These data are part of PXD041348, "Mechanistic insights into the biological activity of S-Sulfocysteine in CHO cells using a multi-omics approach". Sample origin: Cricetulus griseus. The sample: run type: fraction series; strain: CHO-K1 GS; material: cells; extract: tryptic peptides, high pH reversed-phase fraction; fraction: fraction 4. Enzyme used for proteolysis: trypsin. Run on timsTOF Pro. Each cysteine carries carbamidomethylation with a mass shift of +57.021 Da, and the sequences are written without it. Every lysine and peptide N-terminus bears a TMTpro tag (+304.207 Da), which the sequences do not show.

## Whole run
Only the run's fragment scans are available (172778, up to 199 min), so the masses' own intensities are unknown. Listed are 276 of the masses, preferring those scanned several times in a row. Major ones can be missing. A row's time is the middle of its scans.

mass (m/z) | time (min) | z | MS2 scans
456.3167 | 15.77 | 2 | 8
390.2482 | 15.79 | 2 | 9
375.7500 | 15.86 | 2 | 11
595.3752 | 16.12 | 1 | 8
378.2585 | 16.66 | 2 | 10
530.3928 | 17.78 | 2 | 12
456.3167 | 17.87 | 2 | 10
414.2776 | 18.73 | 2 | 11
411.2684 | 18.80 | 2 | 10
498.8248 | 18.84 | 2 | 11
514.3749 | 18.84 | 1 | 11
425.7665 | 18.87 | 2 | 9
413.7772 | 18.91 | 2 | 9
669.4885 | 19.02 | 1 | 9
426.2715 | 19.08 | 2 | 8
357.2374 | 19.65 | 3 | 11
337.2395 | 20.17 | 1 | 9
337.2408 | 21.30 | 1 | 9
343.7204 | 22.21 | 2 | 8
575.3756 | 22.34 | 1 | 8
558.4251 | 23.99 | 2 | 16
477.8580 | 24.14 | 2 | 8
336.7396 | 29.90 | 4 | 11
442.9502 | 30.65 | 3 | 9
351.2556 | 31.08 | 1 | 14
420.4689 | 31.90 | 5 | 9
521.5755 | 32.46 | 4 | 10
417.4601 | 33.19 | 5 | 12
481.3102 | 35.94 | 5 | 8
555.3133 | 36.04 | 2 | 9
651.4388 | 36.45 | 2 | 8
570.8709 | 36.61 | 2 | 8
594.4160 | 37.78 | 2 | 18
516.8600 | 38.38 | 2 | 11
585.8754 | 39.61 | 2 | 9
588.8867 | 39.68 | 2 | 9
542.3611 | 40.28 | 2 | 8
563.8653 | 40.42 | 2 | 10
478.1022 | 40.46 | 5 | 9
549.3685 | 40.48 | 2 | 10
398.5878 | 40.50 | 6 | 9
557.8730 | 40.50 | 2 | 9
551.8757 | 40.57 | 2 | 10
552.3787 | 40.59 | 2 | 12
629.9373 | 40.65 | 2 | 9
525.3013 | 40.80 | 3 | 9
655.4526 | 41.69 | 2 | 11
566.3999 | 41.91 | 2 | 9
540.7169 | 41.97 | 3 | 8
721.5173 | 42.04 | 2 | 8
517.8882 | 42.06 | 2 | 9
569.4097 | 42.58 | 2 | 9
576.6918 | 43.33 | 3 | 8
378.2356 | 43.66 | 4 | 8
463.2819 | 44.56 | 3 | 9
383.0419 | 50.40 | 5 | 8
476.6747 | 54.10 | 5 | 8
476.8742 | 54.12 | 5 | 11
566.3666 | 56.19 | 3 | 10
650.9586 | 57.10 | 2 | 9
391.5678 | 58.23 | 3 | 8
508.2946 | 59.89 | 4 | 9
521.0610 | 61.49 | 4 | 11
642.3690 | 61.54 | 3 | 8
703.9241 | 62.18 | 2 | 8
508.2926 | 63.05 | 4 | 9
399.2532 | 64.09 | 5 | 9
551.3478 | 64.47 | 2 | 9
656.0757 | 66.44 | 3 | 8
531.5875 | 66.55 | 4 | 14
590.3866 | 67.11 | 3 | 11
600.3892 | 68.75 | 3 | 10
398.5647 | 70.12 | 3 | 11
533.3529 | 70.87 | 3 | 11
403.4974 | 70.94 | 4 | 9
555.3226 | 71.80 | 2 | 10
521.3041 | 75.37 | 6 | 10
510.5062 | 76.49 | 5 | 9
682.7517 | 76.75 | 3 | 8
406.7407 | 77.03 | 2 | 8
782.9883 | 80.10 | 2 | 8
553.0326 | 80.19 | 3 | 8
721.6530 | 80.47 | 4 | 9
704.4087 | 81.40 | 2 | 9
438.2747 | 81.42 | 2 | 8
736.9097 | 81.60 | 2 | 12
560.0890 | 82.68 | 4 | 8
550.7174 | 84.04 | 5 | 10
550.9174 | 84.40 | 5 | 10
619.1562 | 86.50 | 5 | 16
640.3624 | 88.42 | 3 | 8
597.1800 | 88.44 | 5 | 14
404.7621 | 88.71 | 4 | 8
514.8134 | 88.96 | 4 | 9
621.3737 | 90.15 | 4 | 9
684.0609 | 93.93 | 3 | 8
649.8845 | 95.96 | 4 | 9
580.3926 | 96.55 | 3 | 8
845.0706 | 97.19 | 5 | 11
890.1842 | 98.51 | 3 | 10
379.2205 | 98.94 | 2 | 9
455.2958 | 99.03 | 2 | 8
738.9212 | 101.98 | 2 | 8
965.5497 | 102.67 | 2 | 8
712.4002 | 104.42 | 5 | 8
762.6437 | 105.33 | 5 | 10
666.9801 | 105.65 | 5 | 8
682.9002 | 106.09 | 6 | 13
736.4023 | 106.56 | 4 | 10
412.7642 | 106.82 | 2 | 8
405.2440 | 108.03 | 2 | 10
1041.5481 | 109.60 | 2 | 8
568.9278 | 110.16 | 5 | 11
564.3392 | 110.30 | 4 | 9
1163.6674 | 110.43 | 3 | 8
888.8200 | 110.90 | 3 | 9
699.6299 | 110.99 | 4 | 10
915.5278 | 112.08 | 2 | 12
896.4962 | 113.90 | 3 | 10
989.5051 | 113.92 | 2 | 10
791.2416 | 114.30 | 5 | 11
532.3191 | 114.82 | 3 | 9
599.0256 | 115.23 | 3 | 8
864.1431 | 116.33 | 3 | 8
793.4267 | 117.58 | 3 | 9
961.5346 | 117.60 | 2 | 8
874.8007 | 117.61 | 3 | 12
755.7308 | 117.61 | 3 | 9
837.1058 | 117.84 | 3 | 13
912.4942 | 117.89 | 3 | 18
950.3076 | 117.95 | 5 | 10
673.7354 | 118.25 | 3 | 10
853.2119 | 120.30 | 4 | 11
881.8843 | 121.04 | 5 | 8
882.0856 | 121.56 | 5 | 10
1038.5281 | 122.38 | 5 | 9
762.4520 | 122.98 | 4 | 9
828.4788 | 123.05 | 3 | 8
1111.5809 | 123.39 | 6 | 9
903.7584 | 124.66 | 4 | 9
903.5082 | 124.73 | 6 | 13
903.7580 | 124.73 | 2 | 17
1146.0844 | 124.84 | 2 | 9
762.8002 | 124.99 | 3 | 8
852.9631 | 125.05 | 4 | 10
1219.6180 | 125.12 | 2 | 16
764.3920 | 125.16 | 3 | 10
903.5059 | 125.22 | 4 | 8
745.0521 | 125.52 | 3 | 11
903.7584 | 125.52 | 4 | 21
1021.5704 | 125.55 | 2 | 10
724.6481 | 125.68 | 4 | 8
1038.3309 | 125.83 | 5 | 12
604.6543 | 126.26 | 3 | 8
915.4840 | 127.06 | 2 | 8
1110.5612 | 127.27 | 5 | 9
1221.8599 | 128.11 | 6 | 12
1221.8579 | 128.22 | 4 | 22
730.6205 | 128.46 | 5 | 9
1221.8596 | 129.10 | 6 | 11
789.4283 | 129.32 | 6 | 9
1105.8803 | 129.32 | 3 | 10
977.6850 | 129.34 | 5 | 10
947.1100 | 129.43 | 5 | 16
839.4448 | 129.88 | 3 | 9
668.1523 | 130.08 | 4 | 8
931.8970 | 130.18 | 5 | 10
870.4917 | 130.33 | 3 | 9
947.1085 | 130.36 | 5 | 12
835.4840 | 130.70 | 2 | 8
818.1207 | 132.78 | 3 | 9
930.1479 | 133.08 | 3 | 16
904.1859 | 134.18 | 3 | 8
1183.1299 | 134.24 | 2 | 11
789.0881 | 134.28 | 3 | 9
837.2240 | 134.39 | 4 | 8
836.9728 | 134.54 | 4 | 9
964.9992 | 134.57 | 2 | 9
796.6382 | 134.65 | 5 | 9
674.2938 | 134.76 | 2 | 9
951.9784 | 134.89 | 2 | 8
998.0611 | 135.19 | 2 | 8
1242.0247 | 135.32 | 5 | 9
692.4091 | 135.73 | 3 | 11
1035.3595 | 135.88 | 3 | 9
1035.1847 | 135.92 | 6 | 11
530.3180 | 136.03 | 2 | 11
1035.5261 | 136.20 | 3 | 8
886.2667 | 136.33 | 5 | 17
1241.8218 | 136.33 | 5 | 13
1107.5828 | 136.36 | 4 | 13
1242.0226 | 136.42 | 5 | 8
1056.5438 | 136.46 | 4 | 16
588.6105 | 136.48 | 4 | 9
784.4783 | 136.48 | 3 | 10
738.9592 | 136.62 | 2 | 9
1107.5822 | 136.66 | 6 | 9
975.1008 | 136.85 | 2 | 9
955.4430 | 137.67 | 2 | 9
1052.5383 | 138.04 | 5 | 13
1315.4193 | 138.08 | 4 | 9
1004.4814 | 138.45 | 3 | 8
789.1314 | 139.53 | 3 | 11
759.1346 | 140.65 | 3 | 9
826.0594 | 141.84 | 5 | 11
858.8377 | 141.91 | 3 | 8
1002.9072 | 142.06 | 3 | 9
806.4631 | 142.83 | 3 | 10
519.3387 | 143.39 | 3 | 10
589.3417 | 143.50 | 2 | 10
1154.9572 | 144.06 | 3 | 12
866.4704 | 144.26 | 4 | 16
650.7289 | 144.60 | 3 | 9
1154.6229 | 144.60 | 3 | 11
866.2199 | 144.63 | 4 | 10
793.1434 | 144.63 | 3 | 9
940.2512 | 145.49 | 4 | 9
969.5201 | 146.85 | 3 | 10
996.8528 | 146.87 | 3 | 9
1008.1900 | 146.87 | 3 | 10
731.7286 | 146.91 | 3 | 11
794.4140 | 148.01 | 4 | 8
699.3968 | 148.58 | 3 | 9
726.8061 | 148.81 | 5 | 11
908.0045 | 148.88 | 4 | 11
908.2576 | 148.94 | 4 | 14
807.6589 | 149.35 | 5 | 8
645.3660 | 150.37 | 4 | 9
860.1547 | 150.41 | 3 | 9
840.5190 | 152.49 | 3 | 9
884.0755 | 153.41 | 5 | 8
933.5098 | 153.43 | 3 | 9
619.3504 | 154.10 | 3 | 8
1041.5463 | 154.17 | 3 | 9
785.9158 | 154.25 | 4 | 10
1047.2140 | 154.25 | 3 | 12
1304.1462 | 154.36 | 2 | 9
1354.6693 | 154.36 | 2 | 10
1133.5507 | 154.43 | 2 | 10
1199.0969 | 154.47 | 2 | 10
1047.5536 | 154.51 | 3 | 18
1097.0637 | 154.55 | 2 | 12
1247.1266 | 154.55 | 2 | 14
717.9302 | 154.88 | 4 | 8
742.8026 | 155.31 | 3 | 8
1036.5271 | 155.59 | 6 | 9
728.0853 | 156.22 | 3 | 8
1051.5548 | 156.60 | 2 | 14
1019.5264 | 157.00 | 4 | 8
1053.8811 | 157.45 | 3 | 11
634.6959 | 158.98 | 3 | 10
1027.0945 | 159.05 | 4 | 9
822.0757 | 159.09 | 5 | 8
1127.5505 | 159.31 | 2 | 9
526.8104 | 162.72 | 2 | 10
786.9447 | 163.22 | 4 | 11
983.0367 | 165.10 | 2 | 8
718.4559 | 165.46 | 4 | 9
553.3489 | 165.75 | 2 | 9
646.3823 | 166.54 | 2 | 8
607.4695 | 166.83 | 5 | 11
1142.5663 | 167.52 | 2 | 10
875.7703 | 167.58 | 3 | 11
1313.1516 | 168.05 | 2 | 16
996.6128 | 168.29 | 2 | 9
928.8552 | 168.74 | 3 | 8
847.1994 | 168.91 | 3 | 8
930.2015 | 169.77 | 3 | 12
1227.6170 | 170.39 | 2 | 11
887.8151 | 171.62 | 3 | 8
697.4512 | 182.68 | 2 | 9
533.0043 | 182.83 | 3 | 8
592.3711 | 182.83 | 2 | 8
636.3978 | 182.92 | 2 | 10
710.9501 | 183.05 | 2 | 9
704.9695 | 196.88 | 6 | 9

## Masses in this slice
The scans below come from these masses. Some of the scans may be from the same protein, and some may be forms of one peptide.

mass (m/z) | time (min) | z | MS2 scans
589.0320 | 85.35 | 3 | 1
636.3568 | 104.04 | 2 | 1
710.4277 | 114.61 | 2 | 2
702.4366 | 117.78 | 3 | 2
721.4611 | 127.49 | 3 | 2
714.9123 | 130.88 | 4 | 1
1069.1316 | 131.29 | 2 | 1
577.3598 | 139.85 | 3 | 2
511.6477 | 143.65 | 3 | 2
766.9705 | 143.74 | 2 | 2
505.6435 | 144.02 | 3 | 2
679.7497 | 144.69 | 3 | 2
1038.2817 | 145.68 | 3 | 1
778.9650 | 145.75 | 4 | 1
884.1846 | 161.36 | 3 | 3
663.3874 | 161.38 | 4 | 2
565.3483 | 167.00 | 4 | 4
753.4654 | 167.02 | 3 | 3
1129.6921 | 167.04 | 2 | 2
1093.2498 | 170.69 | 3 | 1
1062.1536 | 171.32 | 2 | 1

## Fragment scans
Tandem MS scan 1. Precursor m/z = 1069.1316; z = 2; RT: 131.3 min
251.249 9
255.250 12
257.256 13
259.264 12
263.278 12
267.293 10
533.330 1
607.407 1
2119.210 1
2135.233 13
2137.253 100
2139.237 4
Top hit: VEPVGLMTGSGVVGVK
Probability: 0.60
From: Multifunctional protein CAD (Cad, A0A9J7GDP4), if the peptide is right
Marked peaks:
| m/z | ion |
|---|---|
| 533.330 | b2 |
| 607.407 | y3 |
| 2137.253 | prec |

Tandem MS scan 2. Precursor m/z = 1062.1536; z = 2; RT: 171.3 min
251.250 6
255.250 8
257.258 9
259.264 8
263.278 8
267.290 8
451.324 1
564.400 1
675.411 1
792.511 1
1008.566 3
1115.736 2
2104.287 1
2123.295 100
Top hit: LAADFSVPLIIDIK
Probability: 0.90
From: Multifunctional protein CAD (Cad, A0A9J7GDP4)
Marked peaks:
| m/z | ion |
|---|---|
| 451.324 | y1 |
| 564.400 | y2 |
| 675.411 | b4 |
| 792.511 | y4 |
| 1008.566 | b7 |
| 1115.736 | y7 |
| 2123.295 | prec |

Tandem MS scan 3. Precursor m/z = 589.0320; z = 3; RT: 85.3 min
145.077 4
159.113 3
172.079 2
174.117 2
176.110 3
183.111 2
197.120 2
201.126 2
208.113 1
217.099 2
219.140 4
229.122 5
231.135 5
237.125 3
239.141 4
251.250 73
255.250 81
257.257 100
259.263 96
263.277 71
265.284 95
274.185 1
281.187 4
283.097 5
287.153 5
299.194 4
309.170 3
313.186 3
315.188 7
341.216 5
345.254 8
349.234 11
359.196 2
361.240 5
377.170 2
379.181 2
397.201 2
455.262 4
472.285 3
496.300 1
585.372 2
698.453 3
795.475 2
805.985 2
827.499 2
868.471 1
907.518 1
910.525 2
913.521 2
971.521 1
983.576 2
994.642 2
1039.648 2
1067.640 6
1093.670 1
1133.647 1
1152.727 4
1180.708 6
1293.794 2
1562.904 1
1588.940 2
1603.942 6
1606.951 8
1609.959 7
Top hit: NKSELLPTVR
Probability: 0.90
From: Multifunctional protein CAD (Cad, A0A9J7GDP4)
Marked peaks:
| m/z | ion |
|---|---|
| 274.185 | y2 |
| 341.216 | y6-NH3^2+ |
| 455.262 | y4-NH3 |
| 472.285 | y4 |
| 585.372 | y5 |
| 698.453 | y6 |
| 827.499 | y7 |
| 1067.640 | b4 |
| 1180.708 | b5 |
| 1293.794 | b6 |

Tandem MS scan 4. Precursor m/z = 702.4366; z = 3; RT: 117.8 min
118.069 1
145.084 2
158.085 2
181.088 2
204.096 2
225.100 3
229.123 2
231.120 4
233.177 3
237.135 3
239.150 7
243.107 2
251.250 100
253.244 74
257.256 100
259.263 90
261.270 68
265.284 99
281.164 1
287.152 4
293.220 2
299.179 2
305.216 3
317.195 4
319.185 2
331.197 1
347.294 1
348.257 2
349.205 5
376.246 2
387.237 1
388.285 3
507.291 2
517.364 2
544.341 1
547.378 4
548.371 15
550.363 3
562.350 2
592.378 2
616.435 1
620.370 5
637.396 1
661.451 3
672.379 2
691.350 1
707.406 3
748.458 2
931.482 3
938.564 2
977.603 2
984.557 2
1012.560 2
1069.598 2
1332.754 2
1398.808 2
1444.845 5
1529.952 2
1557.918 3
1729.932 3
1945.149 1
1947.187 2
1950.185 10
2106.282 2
Top hit: AMLSTGFKIPK
Probability: 0.90
From: Multifunctional protein CAD (Cad, A0A9J7GDP4)
Marked peaks:
| m/z | ion |
|---|---|
| 348.257 | a1 |
| 376.246 | b1 |
| 507.291 | b2 |
| 547.378 | y4^2+ |
| 548.371 | y2 |
| 592.378 | a3 |
| 620.370 | b3 |
| 661.451 | y3 |
| 707.406 | b4 |
| 1012.560 | b7 |
| 1444.845 | b8 |
| 1557.918 | b9 |

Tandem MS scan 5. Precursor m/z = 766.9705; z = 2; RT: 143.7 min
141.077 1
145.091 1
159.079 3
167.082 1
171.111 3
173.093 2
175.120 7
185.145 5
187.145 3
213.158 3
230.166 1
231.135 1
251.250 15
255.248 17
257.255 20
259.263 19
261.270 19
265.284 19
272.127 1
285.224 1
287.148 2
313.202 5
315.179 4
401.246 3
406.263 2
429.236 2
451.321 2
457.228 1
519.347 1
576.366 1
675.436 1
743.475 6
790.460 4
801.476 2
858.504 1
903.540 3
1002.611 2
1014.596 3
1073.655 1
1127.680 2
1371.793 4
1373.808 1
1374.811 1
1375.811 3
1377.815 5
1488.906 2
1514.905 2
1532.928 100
Top hit: TLGVDLVALATR
Probability: 0.90
From: Multifunctional protein CAD (Cad, A0A9J7GDP4)
Marked peaks:
| m/z | ion |
|---|---|
| 175.120 | y1 |
| 406.263 | b1 |
| 519.347 | b2 |
| 576.366 | b3 |
| 675.436 | b4 |
| 743.475 | y7 |
| 790.460 | b5 |
| 858.504 | y8 |
| 903.540 | b6 |
| 1002.611 | b7 |
| 1014.596 | y10 |
| 1073.655 | b8 |
| 1127.680 | y11 |
| 1532.928 | prec |

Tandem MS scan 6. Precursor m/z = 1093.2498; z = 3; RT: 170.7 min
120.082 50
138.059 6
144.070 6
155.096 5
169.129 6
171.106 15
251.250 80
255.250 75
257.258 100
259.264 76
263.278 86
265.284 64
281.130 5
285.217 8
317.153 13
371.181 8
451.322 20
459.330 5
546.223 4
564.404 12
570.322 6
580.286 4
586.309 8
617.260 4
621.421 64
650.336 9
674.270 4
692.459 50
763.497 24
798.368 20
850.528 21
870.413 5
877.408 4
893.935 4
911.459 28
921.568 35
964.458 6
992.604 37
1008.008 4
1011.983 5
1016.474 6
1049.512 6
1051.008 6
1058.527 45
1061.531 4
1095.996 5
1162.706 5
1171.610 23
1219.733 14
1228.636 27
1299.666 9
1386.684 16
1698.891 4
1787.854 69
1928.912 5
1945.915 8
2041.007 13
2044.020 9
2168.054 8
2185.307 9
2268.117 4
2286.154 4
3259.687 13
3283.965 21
Top hit: CDFALFLGASSENAGTLGAVAASAAGLK
Probability: 0.99
From: Multifunctional protein CAD (Cad, A0A9J7GDP4)
Marked peaks:
| m/z | ion |
|---|---|
| 120.082 | Imm-F |
| 451.322 | y1 |
| 564.404 | y2 |
| 621.421 | y3 |
| 692.459 | y4 |
| 763.497 | y5 |
| 798.368 | b4 |
| 850.528 | y6 |
| 911.459 | b5 |
| 921.568 | y7 |
| 992.604 | y8 |
| 1058.527 | b6 |
| 1162.706 | y10 |
| 1171.610 | b7 |
| 1219.733 | y11 |
| 1228.636 | b8 |
| 1299.666 | b9 |
| 1386.684 | b10 |
| 1787.854 | b14 |
| 1928.912 | b16-NH3 |
| 1945.915 | b16 |
| 2041.007 | b17-H2O |
| 2268.117 | b20-H2O |
| 2286.154 | b20 |

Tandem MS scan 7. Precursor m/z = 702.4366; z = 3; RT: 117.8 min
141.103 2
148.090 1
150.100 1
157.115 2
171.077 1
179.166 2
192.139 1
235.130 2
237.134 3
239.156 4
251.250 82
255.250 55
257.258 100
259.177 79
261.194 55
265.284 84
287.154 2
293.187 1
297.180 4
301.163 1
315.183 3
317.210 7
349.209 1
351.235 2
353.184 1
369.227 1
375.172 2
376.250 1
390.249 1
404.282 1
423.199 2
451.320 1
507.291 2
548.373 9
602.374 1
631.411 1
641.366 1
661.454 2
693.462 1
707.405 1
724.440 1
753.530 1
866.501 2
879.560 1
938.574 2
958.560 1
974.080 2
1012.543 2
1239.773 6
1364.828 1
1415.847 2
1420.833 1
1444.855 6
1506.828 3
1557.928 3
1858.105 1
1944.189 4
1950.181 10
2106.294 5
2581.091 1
Same precursor as scan 4 and at about the same time. Shared peaks include scan 4's b1, b2, b4, b7, b8, b9, y2 and y3.
Top hit: AMLSTGFKIPK
Probability: 0.90
From: Multifunctional protein CAD (Cad, A0A9J7GDP4)
Marked peaks:
| m/z | ion |
|---|---|
| 376.250 | b1 |
| 451.320 | y1 |
| 507.291 | b2 |
| 548.373 | y2 |
| 661.454 | y3 |
| 707.405 | b4 |
| 1012.543 | b7 |
| 1444.855 | b8 |
| 1557.928 | b9 |

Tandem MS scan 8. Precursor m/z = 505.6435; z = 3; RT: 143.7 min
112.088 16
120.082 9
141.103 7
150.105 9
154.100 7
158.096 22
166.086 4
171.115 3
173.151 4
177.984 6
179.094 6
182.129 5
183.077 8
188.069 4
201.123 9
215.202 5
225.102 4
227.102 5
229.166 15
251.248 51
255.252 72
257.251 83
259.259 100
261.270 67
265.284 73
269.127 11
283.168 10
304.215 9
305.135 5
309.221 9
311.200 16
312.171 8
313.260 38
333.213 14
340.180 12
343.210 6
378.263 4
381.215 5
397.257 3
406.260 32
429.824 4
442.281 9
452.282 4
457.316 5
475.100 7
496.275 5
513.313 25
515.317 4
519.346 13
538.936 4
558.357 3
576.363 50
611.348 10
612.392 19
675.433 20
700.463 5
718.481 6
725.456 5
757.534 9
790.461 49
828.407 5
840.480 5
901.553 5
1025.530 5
Compared with scan 5, the neutral mass is about 18.02 Da lighter. The peaks in common include that scan's b1, b2, b3, b4 and b5. Shifted by that mass: scan 5's y7 to 725.456, y8 to 840.480.
Top hit: TLGVDLVALAT(-18.01)R
Probability: 0.85
From: Multifunctional protein CAD (Cad, A0A9J7GDP4)
Marked peaks:
| m/z | ion |
|---|---|
| 112.088 | Imm-R-NH3 |
| 312.171 | y3-NH3 |
| 378.263 | a1 |
| 406.260 | b1 |
| 442.281 | y4 |
| 513.313 | y5 |
| 519.346 | b2 |
| 558.357 | b3-H2O |
| 576.363 | b3 |
| 612.392 | y6 |
| 675.433 | b4 |
| 725.456 | y7 |
| 790.461 | b5 |
| 840.480 | y8 |

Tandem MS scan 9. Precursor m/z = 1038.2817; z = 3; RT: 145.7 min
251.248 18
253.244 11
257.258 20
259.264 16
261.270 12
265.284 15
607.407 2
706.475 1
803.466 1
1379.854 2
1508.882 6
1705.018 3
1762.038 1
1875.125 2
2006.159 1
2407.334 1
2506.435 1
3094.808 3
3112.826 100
Top hit: IIMGEKVEPVGLMTGSGVVGVK
Probability: 0.90
From: Multifunctional protein CAD (Cad, A0A9J7GDP4)
Marked peaks:
| m/z | ion |
|---|---|
| 607.407 | y3 |
| 706.475 | y4 |
| 803.466 | b9^2+ |
| 1379.854 | b7 |
| 1508.882 | b8 |
| 1705.018 | b10 |
| 1762.038 | b11 |
| 1875.125 | b12 |
| 2006.159 | b13 |
| 2407.334 | b18 |
| 2506.435 | b19 |
| 3112.826 | prec |

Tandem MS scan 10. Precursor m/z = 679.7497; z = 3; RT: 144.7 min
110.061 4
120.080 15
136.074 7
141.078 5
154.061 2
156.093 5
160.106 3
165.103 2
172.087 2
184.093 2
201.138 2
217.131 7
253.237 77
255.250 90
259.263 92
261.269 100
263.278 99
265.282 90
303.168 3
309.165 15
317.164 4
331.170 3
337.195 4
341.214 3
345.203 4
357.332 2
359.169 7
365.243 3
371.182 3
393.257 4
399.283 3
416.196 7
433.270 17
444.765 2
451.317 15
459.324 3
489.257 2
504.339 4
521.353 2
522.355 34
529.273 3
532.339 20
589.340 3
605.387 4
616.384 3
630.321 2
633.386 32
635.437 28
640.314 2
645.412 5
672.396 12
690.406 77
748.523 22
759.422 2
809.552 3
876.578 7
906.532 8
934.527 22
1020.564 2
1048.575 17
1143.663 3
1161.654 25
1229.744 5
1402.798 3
Top hit: QVTGPFNLQLIAK
Probability: 0.99
From: Multifunctional protein CAD (Cad, A0A9J7GDP4)
Marked peaks:
| m/z | ion |
|---|---|
| 120.080 | Imm-F |
| 359.169 | internal PFN |
| 433.270 | b1 |
| 451.317 | y1 |
| 504.339 | a2 |
| 522.355 | y2 |
| 532.339 | b2 |
| 605.387 | a3 |
| 633.386 | b3 |
| 635.437 | y3 |
| 672.396 | b4-H2O |
| 690.406 | b4 |
| 748.523 | y4 |
| 876.578 | y5 |
| 906.532 | a6 |
| 934.527 | b6 |
| 1048.575 | b7 |
| 1161.654 | b8 |
| 1402.798 | b10 |

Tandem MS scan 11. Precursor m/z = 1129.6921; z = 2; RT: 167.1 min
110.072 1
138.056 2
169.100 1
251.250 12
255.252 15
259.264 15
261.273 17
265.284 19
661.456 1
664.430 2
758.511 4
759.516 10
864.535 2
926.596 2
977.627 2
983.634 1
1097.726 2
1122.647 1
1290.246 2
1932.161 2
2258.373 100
Top hit: LFVEALGQIGPAPPLK
Probability: 0.90
From: Multifunctional protein CAD (Cad, A0A9J7GDP4)
Marked peaks:
| m/z | ion |
|---|---|
| 661.456 | y3 |
| 664.430 | b3 |
| 758.511 | y4 |
| 926.596 | y6 |
| 983.634 | y7 |
| 2258.373 | prec |

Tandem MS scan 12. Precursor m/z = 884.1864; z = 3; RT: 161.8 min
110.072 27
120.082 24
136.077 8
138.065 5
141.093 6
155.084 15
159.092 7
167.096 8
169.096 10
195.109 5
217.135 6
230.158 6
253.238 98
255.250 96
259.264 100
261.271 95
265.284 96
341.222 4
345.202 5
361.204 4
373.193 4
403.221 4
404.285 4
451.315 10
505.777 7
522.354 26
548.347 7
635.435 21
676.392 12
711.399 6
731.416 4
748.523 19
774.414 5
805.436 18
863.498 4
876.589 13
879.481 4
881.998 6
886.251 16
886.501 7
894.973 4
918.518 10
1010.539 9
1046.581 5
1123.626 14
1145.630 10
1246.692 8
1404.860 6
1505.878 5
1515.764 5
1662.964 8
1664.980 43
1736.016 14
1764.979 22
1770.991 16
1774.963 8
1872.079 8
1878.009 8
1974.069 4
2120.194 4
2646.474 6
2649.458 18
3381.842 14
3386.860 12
Against scan 10, this peptide measures about 613.31 Da heavier. Recurring here: that scan's y1, y2, y3, y4 and y5. Moved by the same mass: scan 10's b1 to 1046.581 (b7 here), b2 to 1145.630 (b8 here), b3 to 1246.692 (b9 here), b8 to 1774.963 (b14 here).
Top hit: SVGQELQVTGPFNLQLIAK
Probability: 0.98
From: Multifunctional protein CAD (Cad, A0A9J7GDP4)
Marked peaks:
| m/z | ion |
|---|---|
| 120.082 | Imm-F |
| 451.315 | y1 |
| 522.354 | y2 |
| 548.347 | b3 |
| 635.435 | y3 |
| 676.392 | b4 |
| 748.523 | y4 |
| 805.436 | b5 |
| 876.589 | y5 |
| 918.518 | b6 |
| 1046.581 | b7 |
| 1145.630 | b8 |
| 1246.692 | b9 |
| 1404.860 | y10 |
| 1505.878 | y11 |
| 1774.963 | b14 |

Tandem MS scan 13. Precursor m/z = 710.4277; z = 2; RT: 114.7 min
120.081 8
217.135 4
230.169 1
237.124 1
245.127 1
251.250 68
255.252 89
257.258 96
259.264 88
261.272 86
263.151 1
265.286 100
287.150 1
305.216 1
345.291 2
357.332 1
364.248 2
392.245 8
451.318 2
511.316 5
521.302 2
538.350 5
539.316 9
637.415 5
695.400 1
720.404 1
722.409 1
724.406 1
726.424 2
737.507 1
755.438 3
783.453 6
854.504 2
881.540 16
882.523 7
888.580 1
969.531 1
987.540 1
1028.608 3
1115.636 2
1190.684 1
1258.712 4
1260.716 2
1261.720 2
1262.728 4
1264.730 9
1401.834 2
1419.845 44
Top hit: SFPFVSK
Probability: 0.90
From: Multifunctional protein CAD (Cad, A0A9J7GDP4)
Marked peaks:
| m/z | ion |
|---|---|
| 120.081 | Imm-F |
| 305.216 | cleaved tag |
| 364.248 | a1 |
| 392.245 | b1 |
| 451.318 | y1 |
| 511.316 | a2 |
| 521.302 | b2-H2O |
| 538.350 | y2 |
| 539.316 | b2 |
| 637.415 | y3 |
| 881.540 | y5 |
| 969.531 | b6 |
| 1028.608 | y6 |
| 1419.845 | prec |

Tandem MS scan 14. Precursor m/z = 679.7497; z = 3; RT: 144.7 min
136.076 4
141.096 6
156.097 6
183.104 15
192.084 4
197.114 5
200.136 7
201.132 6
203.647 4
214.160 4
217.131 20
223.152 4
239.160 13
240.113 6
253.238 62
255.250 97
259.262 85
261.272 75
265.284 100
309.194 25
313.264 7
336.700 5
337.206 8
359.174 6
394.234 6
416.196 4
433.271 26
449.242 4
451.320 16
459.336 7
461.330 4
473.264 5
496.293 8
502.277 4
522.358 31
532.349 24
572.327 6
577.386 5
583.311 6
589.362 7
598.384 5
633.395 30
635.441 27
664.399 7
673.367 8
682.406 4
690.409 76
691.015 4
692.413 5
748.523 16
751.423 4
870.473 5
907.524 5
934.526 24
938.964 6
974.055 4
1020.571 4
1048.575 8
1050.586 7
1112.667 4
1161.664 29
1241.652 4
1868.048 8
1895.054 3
Same precursor as scan 10 and at about the same time. Recurring here: that scan's b4, b6, b7, b8, y1, y2, y3 and y4.
Top hit: QVTGPFNLQLIAK
Probability: 0.99
From: Multifunctional protein CAD (Cad, A0A9J7GDP4)
Marked peaks:
| m/z | ion |
|---|---|
| 359.174 | internal PFN |
| 416.196 | internal GPFN |
| 433.271 | b1 |
| 451.320 | y1 |
| 522.358 | y2 |
| 532.349 | b2 |
| 633.395 | b3 |
| 635.441 | y3 |
| 690.409 | b4 |
| 748.523 | y4 |
| 934.526 | b6 |
| 1048.575 | b7 |
| 1161.664 | b8 |

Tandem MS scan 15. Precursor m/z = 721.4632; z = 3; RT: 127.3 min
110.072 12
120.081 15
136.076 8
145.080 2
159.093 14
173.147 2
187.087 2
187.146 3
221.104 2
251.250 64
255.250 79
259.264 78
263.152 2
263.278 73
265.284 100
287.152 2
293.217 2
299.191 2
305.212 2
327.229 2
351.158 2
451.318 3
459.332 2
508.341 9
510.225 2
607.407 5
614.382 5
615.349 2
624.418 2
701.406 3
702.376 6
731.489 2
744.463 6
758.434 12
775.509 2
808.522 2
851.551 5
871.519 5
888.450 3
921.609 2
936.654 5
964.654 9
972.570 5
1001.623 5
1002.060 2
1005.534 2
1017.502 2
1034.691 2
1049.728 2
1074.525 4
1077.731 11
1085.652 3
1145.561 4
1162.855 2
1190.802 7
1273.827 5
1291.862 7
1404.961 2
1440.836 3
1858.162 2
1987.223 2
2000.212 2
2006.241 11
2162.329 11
Top hit: KNILLTIGSYK
Probability: 0.90
From: Multifunctional protein CAD (Cad, A0A9J7GDP4)
Marked peaks:
| m/z | ion |
|---|---|
| 136.076 | Imm-Y |
| 305.212 | cleaved tag |
| 451.318 | y1 |
| 614.382 | y2 |
| 701.406 | y3 |
| 731.489 | b8^2+ |
| 758.434 | y4 |
| 851.551 | b2 |
| 871.519 | y5 |
| 936.654 | a3 |
| 964.654 | b3 |
| 972.570 | y6 |
| 1049.728 | a4 |
| 1077.731 | b4 |
| 1085.652 | y7 |
| 1190.802 | b5 |
| 1273.827 | b6-H2O |
| 1291.862 | b6 |
| 1404.961 | b7 |

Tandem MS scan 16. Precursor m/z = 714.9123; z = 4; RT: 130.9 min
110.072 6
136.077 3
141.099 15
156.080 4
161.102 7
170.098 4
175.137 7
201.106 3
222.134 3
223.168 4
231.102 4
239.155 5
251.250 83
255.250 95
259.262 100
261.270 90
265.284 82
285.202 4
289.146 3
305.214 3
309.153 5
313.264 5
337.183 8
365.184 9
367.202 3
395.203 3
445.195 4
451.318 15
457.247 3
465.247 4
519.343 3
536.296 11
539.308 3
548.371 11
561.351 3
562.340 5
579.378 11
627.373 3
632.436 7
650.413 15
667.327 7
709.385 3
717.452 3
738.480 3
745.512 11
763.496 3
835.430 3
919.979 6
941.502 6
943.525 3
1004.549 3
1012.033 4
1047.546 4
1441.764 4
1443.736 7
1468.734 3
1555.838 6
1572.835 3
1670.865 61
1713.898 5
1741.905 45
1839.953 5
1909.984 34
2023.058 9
Top hit: CAMPNTRPPIIDAPALALAQK
Probability: 0.90
From: Multifunctional protein CAD (Cad, A0A9J7GDP4)
Marked peaks:
| m/z | ion |
|---|---|
| 305.214 | cleaved tag |
| 451.318 | y1 |
| 465.247 | b1 |
| 579.378 | y2 |
| 650.413 | y3 |
| 667.327 | b3 |
| 763.496 | y4 |
| 919.979 | b14^2+ |
| 1012.033 | b16^2+ |
| 1047.546 | b17^2+ |
| 1555.838 | b11 |
| 1670.865 | b12 |
| 1713.898 | a13 |
| 1741.905 | b13 |
| 1909.984 | b15 |
| 2023.058 | b16 |

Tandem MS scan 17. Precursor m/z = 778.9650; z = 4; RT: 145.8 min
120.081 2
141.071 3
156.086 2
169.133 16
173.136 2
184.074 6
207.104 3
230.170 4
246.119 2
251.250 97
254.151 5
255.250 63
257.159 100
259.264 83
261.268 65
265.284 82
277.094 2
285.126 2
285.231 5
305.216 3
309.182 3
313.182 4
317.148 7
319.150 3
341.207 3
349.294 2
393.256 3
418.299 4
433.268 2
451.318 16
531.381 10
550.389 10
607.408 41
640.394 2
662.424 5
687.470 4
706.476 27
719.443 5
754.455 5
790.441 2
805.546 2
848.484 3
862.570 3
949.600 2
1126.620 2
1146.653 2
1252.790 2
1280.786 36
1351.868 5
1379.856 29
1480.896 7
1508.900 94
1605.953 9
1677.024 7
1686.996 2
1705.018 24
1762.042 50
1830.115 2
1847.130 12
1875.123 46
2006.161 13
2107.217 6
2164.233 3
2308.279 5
The same neutral mass as scan 9, at another charge and at about the same time. Recurring here: that scan's b7, b8, b10, b11, b12, b13, y3 and y4.
Top hit: IIMGEKVEPVGLMTGSGVVGVK
Probability: 0.99
From: Multifunctional protein CAD (Cad, A0A9J7GDP4)
Marked peaks:
| m/z | ion |
|---|---|
| 254.151 | internal PVG |
| 305.216 | cleaved tag |
| 418.299 | b1 |
| 451.318 | y1 |
| 531.381 | b2 |
| 550.389 | y2 |
| 607.408 | y3 |
| 662.424 | b3 |
| 706.476 | y4 |
| 719.443 | b4 |
| 805.546 | y5 |
| 848.484 | b5 |
| 862.570 | y6 |
| 949.600 | y7 |
| 1252.790 | a6 |
| 1280.786 | b6 |
| 1351.868 | a7 |
| 1379.856 | b7 |
| 1480.896 | a8 |
| 1508.900 | b8 |
| 1605.953 | b9 |
| 1677.024 | a10 |
| 1686.996 | b10-H2O |
| 1705.018 | b10 |
| 1762.042 | b11 |
| 1847.130 | a12 |
| 1875.123 | b12 |
| 2006.161 | b13 |
| 2107.217 | b14 |
| 2164.233 | b15 |
| 2308.279 | b17 |

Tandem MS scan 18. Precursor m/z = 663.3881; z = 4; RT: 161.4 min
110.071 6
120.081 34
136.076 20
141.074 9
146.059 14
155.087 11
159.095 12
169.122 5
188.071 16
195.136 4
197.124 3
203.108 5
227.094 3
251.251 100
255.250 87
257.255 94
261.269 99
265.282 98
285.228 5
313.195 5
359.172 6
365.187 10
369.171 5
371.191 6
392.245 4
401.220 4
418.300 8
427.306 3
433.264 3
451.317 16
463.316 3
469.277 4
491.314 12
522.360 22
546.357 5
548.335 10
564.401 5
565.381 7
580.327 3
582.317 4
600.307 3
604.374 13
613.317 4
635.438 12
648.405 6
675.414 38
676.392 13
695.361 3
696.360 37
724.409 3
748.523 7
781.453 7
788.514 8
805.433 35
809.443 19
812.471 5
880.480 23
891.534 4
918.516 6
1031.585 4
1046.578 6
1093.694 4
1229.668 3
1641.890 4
Same neutral mass as scan 12, in a different charge state and at about the same time. The peaks in common include that scan's b4, b5, b6, b7, y1, y2, y3 and y4.
Top hit: SVGQELQVTGPFNLQLIAK
Probability: 0.99
From: Multifunctional protein CAD (Cad, A0A9J7GDP4)
Marked peaks:
| m/z | ion |
|---|---|
| 120.081 | Imm-F |
| 392.245 | b1 |
| 451.317 | y1 |
| 463.316 | a2 |
| 491.314 | b2 |
| 522.360 | y2 |
| 548.335 | b3 |
| 635.438 | y3 |
| 676.392 | b4 |
| 748.523 | y4 |
| 805.433 | b5 |
| 918.516 | b6 |
| 1046.578 | b7 |
| 1229.668 | b9-NH3 |

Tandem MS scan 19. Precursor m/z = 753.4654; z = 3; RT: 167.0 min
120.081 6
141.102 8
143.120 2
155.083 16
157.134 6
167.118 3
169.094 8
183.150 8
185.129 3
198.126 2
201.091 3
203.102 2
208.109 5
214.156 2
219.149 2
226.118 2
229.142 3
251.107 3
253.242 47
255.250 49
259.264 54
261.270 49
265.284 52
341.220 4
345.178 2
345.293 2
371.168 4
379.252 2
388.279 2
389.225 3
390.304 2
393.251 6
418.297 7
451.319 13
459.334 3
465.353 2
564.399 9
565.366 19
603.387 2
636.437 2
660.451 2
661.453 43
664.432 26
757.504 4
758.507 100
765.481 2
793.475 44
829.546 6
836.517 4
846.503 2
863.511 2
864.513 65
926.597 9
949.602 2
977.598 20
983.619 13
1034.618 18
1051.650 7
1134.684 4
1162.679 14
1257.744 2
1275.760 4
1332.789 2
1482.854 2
Same neutral mass as scan 11, in a different charge state and at about the same time. Shared peaks include that scan's b3, y3, y4, y6 and y7.
Top hit: LFVEALGQIGPAPPLK
Probability: 0.99
From: Multifunctional protein CAD (Cad, A0A9J7GDP4)
Marked peaks:
| m/z | ion |
|---|---|
| 120.081 | Imm-F |
| 155.083 | internal GP |
| 157.134 | internal AL-CO |
| 185.129 | internal AL |
| 226.118 | internal GPA |
| 390.304 | a1 |
| 418.297 | b1 |
| 451.319 | y1 |
| 564.399 | y2 |
| 565.366 | b2 |
| 636.437 | a3 |
| 661.453 | y3 |
| 664.432 | b3 |
| 758.507 | y4 |
| 765.481 | a4 |
| 793.475 | b4 |
| 829.546 | y5 |
| 836.517 | a5 |
| 846.503 | b5-H2O |
| 864.513 | b5 |
| 926.597 | y6 |
| 949.602 | a6 |
| 977.598 | b6 |
| 983.619 | y7 |
| 1034.618 | b7 |
| 1134.684 | a8 |
| 1162.679 | b8 |
| 1257.744 | b9-H2O |
| 1275.760 | b9 |
| 1332.789 | b10 |
| 1482.854 | b12-H2O |

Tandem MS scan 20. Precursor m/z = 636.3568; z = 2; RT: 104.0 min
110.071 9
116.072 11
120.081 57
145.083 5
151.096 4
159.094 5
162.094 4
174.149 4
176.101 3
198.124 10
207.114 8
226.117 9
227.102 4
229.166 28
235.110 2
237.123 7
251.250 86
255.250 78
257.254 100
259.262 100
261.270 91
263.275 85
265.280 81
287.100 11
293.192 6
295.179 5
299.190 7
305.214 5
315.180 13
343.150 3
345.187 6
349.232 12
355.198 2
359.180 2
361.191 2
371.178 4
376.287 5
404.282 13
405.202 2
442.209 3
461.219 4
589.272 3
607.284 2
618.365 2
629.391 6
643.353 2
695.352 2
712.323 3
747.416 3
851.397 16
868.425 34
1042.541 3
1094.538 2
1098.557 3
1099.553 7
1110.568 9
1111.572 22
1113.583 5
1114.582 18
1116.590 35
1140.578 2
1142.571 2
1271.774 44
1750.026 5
Top hit: VPQFSFSR
Probability: 0.85
From: Multifunctional protein CAD (Cad, A0A9J7GDP4)
Marked peaks:
| m/z | ion |
|---|---|
| 120.081 | Imm-F |
| 305.214 | cleaved tag |
| 376.287 | a1 |
| 404.282 | b1 |
| 629.391 | b3 |
| 851.397 | y7-NH3 |
| 868.425 | y7 |

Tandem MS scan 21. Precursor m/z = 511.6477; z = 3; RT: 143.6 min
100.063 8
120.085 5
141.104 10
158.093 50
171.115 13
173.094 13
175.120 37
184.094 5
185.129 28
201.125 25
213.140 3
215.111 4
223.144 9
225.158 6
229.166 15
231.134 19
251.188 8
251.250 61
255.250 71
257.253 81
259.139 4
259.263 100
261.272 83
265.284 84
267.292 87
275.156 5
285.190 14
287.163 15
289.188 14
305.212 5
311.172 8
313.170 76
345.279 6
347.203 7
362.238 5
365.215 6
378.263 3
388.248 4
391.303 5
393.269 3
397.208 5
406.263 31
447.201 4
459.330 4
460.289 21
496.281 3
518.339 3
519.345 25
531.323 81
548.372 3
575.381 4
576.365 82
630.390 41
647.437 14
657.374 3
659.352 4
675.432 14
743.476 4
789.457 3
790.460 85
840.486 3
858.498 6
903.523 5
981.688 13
The same neutral mass as scan 5, at another charge and at about the same time. Shared peaks include scan 5's b1, b2, b3, b4, b5, y1, y7 and y8.
Top hit: TLGVDLVALATR
Probability: 0.99
From: Multifunctional protein CAD (Cad, A0A9J7GDP4)
Marked peaks:
| m/z | ion |
|---|---|
| 158.093 | y1-NH3 |
| 175.120 | y1 |
| 259.139 | y2-NH3 |
| 305.212 | cleaved tag |
| 347.203 | y3 |
| 378.263 | a1 |
| 406.263 | b1 |
| 460.289 | y4 |
| 519.345 | b2 |
| 531.323 | y5 |
| 548.372 | a3 |
| 576.365 | b3 |
| 630.390 | y6 |
| 647.437 | a4 |
| 675.432 | b4 |
| 743.476 | y7 |
| 790.460 | b5 |
| 840.486 | y8-H2O |
| 858.498 | y8 |

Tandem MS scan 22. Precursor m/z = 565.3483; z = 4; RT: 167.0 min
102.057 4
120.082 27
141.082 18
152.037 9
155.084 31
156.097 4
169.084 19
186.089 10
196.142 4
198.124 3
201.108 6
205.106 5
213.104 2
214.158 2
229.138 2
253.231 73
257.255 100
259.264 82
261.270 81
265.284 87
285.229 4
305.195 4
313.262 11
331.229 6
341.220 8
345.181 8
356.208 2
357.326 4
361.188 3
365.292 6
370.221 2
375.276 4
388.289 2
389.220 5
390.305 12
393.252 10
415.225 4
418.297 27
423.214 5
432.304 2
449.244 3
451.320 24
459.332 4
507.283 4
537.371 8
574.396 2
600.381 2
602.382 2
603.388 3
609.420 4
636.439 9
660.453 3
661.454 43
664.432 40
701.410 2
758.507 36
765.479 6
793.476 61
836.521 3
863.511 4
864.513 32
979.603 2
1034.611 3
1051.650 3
Same neutral mass as scan 11, in a different charge state and at about the same time. Recurring here: scan 11's b3, y3 and y4.
Top hit: LFVEALGQIGPAPPLK
Probability: 0.99
From: Multifunctional protein CAD (Cad, A0A9J7GDP4)
Marked peaks:
| m/z | ion |
|---|---|
| 120.082 | Imm-F |
| 331.229 | y3^2+ |
| 390.305 | a1 |
| 418.297 | b1 |
| 451.320 | y1 |
| 537.371 | a2 |
| 636.439 | a3 |
| 661.454 | y3 |
| 664.432 | b3 |
| 758.507 | y4 |
| 765.479 | a4 |
| 793.476 | b4 |
| 836.521 | a5 |
| 864.513 | b5 |
| 1034.611 | b7 |

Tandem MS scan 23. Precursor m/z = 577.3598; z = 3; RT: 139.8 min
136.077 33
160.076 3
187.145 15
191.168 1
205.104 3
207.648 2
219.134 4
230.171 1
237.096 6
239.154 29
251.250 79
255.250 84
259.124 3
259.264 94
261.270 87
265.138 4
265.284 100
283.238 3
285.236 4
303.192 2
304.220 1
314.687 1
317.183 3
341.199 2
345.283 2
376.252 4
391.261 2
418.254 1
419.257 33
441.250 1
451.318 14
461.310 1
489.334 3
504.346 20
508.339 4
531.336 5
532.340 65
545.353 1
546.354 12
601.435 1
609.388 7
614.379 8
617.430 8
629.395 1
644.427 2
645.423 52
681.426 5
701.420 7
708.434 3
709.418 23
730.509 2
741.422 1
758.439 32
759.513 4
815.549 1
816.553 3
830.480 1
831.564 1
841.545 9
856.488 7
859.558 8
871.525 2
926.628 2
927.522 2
Compared with scan 15, the neutral mass is about 432.31 Da lighter. Shared peaks include that scan's y1, y2, y3, y4 and y5. Shifted by that mass: scan 15's b3 to 532.340 (b2 here), b4 to 645.423 (b3 here), b6 to 859.558 (b5 here).
Top hit: NILLTIGSYK
Probability: 0.99
From: Multifunctional protein CAD (Cad, A0A9J7GDP4)
Marked peaks:
| m/z | ion |
|---|---|
| 136.077 | Imm-Y |
| 391.261 | a1 |
| 419.257 | b1 |
| 451.318 | y1 |
| 504.346 | a2 |
| 532.340 | b2 |
| 614.379 | y2 |
| 617.430 | a3 |
| 645.423 | b3 |
| 701.420 | y3 |
| 741.422 | y4-NH3 |
| 758.439 | y4 |
| 831.564 | a5 |
| 841.545 | b5-H2O |
| 859.558 | b5 |
| 871.525 | y5 |

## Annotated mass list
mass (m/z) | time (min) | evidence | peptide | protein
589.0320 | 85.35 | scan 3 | NKSELLPTVR | Cad
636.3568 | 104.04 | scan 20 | VPQFSFSR | Cad
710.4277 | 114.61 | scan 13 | SFPFVSK | Cad
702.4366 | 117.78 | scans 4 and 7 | AMLSTGFKIPK | Cad
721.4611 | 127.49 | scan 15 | KNILLTIGSYK | Cad
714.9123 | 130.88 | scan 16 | CAMPNTRPPIIDAPALALAQK | Cad
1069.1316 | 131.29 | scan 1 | VEPVGLMTGSGVVGVK (uncertain) | Cad, if the peptide is right
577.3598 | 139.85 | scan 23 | NILLTIGSYK | Cad
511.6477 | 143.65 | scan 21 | TLGVDLVALATR | Cad
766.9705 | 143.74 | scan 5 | TLGVDLVALATR | Cad
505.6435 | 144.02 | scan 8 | TLGVDLVALAT(-18.01)R | Cad
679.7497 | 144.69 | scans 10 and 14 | QVTGPFNLQLIAK | Cad
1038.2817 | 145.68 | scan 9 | IIMGEKVEPVGLMTGSGVVGVK | Cad
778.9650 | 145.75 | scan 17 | IIMGEKVEPVGLMTGSGVVGVK | Cad
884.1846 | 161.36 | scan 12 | SVGQELQVTGPFNLQLIAK | Cad
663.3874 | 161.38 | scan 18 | SVGQELQVTGPFNLQLIAK | Cad
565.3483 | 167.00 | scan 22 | LFVEALGQIGPAPPLK | Cad
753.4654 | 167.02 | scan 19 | LFVEALGQIGPAPPLK | Cad
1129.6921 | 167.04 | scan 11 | LFVEALGQIGPAPPLK | Cad
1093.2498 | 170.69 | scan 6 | CDFALFLGASSENAGTLGAVAASAAGLK | Cad
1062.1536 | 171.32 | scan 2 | LAADFSVPLIIDIK | Cad

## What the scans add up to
- Scans 2, 3, 4, 5, 6, 7, 8, 9, 10, 11, 12, 13, 14, 15, 16, 17, 18, 19, 20, 21, 22 and 23: 14 peptides of Multifunctional protein CAD (Cad, A0A9J7GDP4). These scans cover residues 1188-1206, 1222-1270, 1302-1333, 1418-1431, 1435-1450, 1501-1521 and 1529-1556 of its 2242 residues. Scan 1 may belong here too.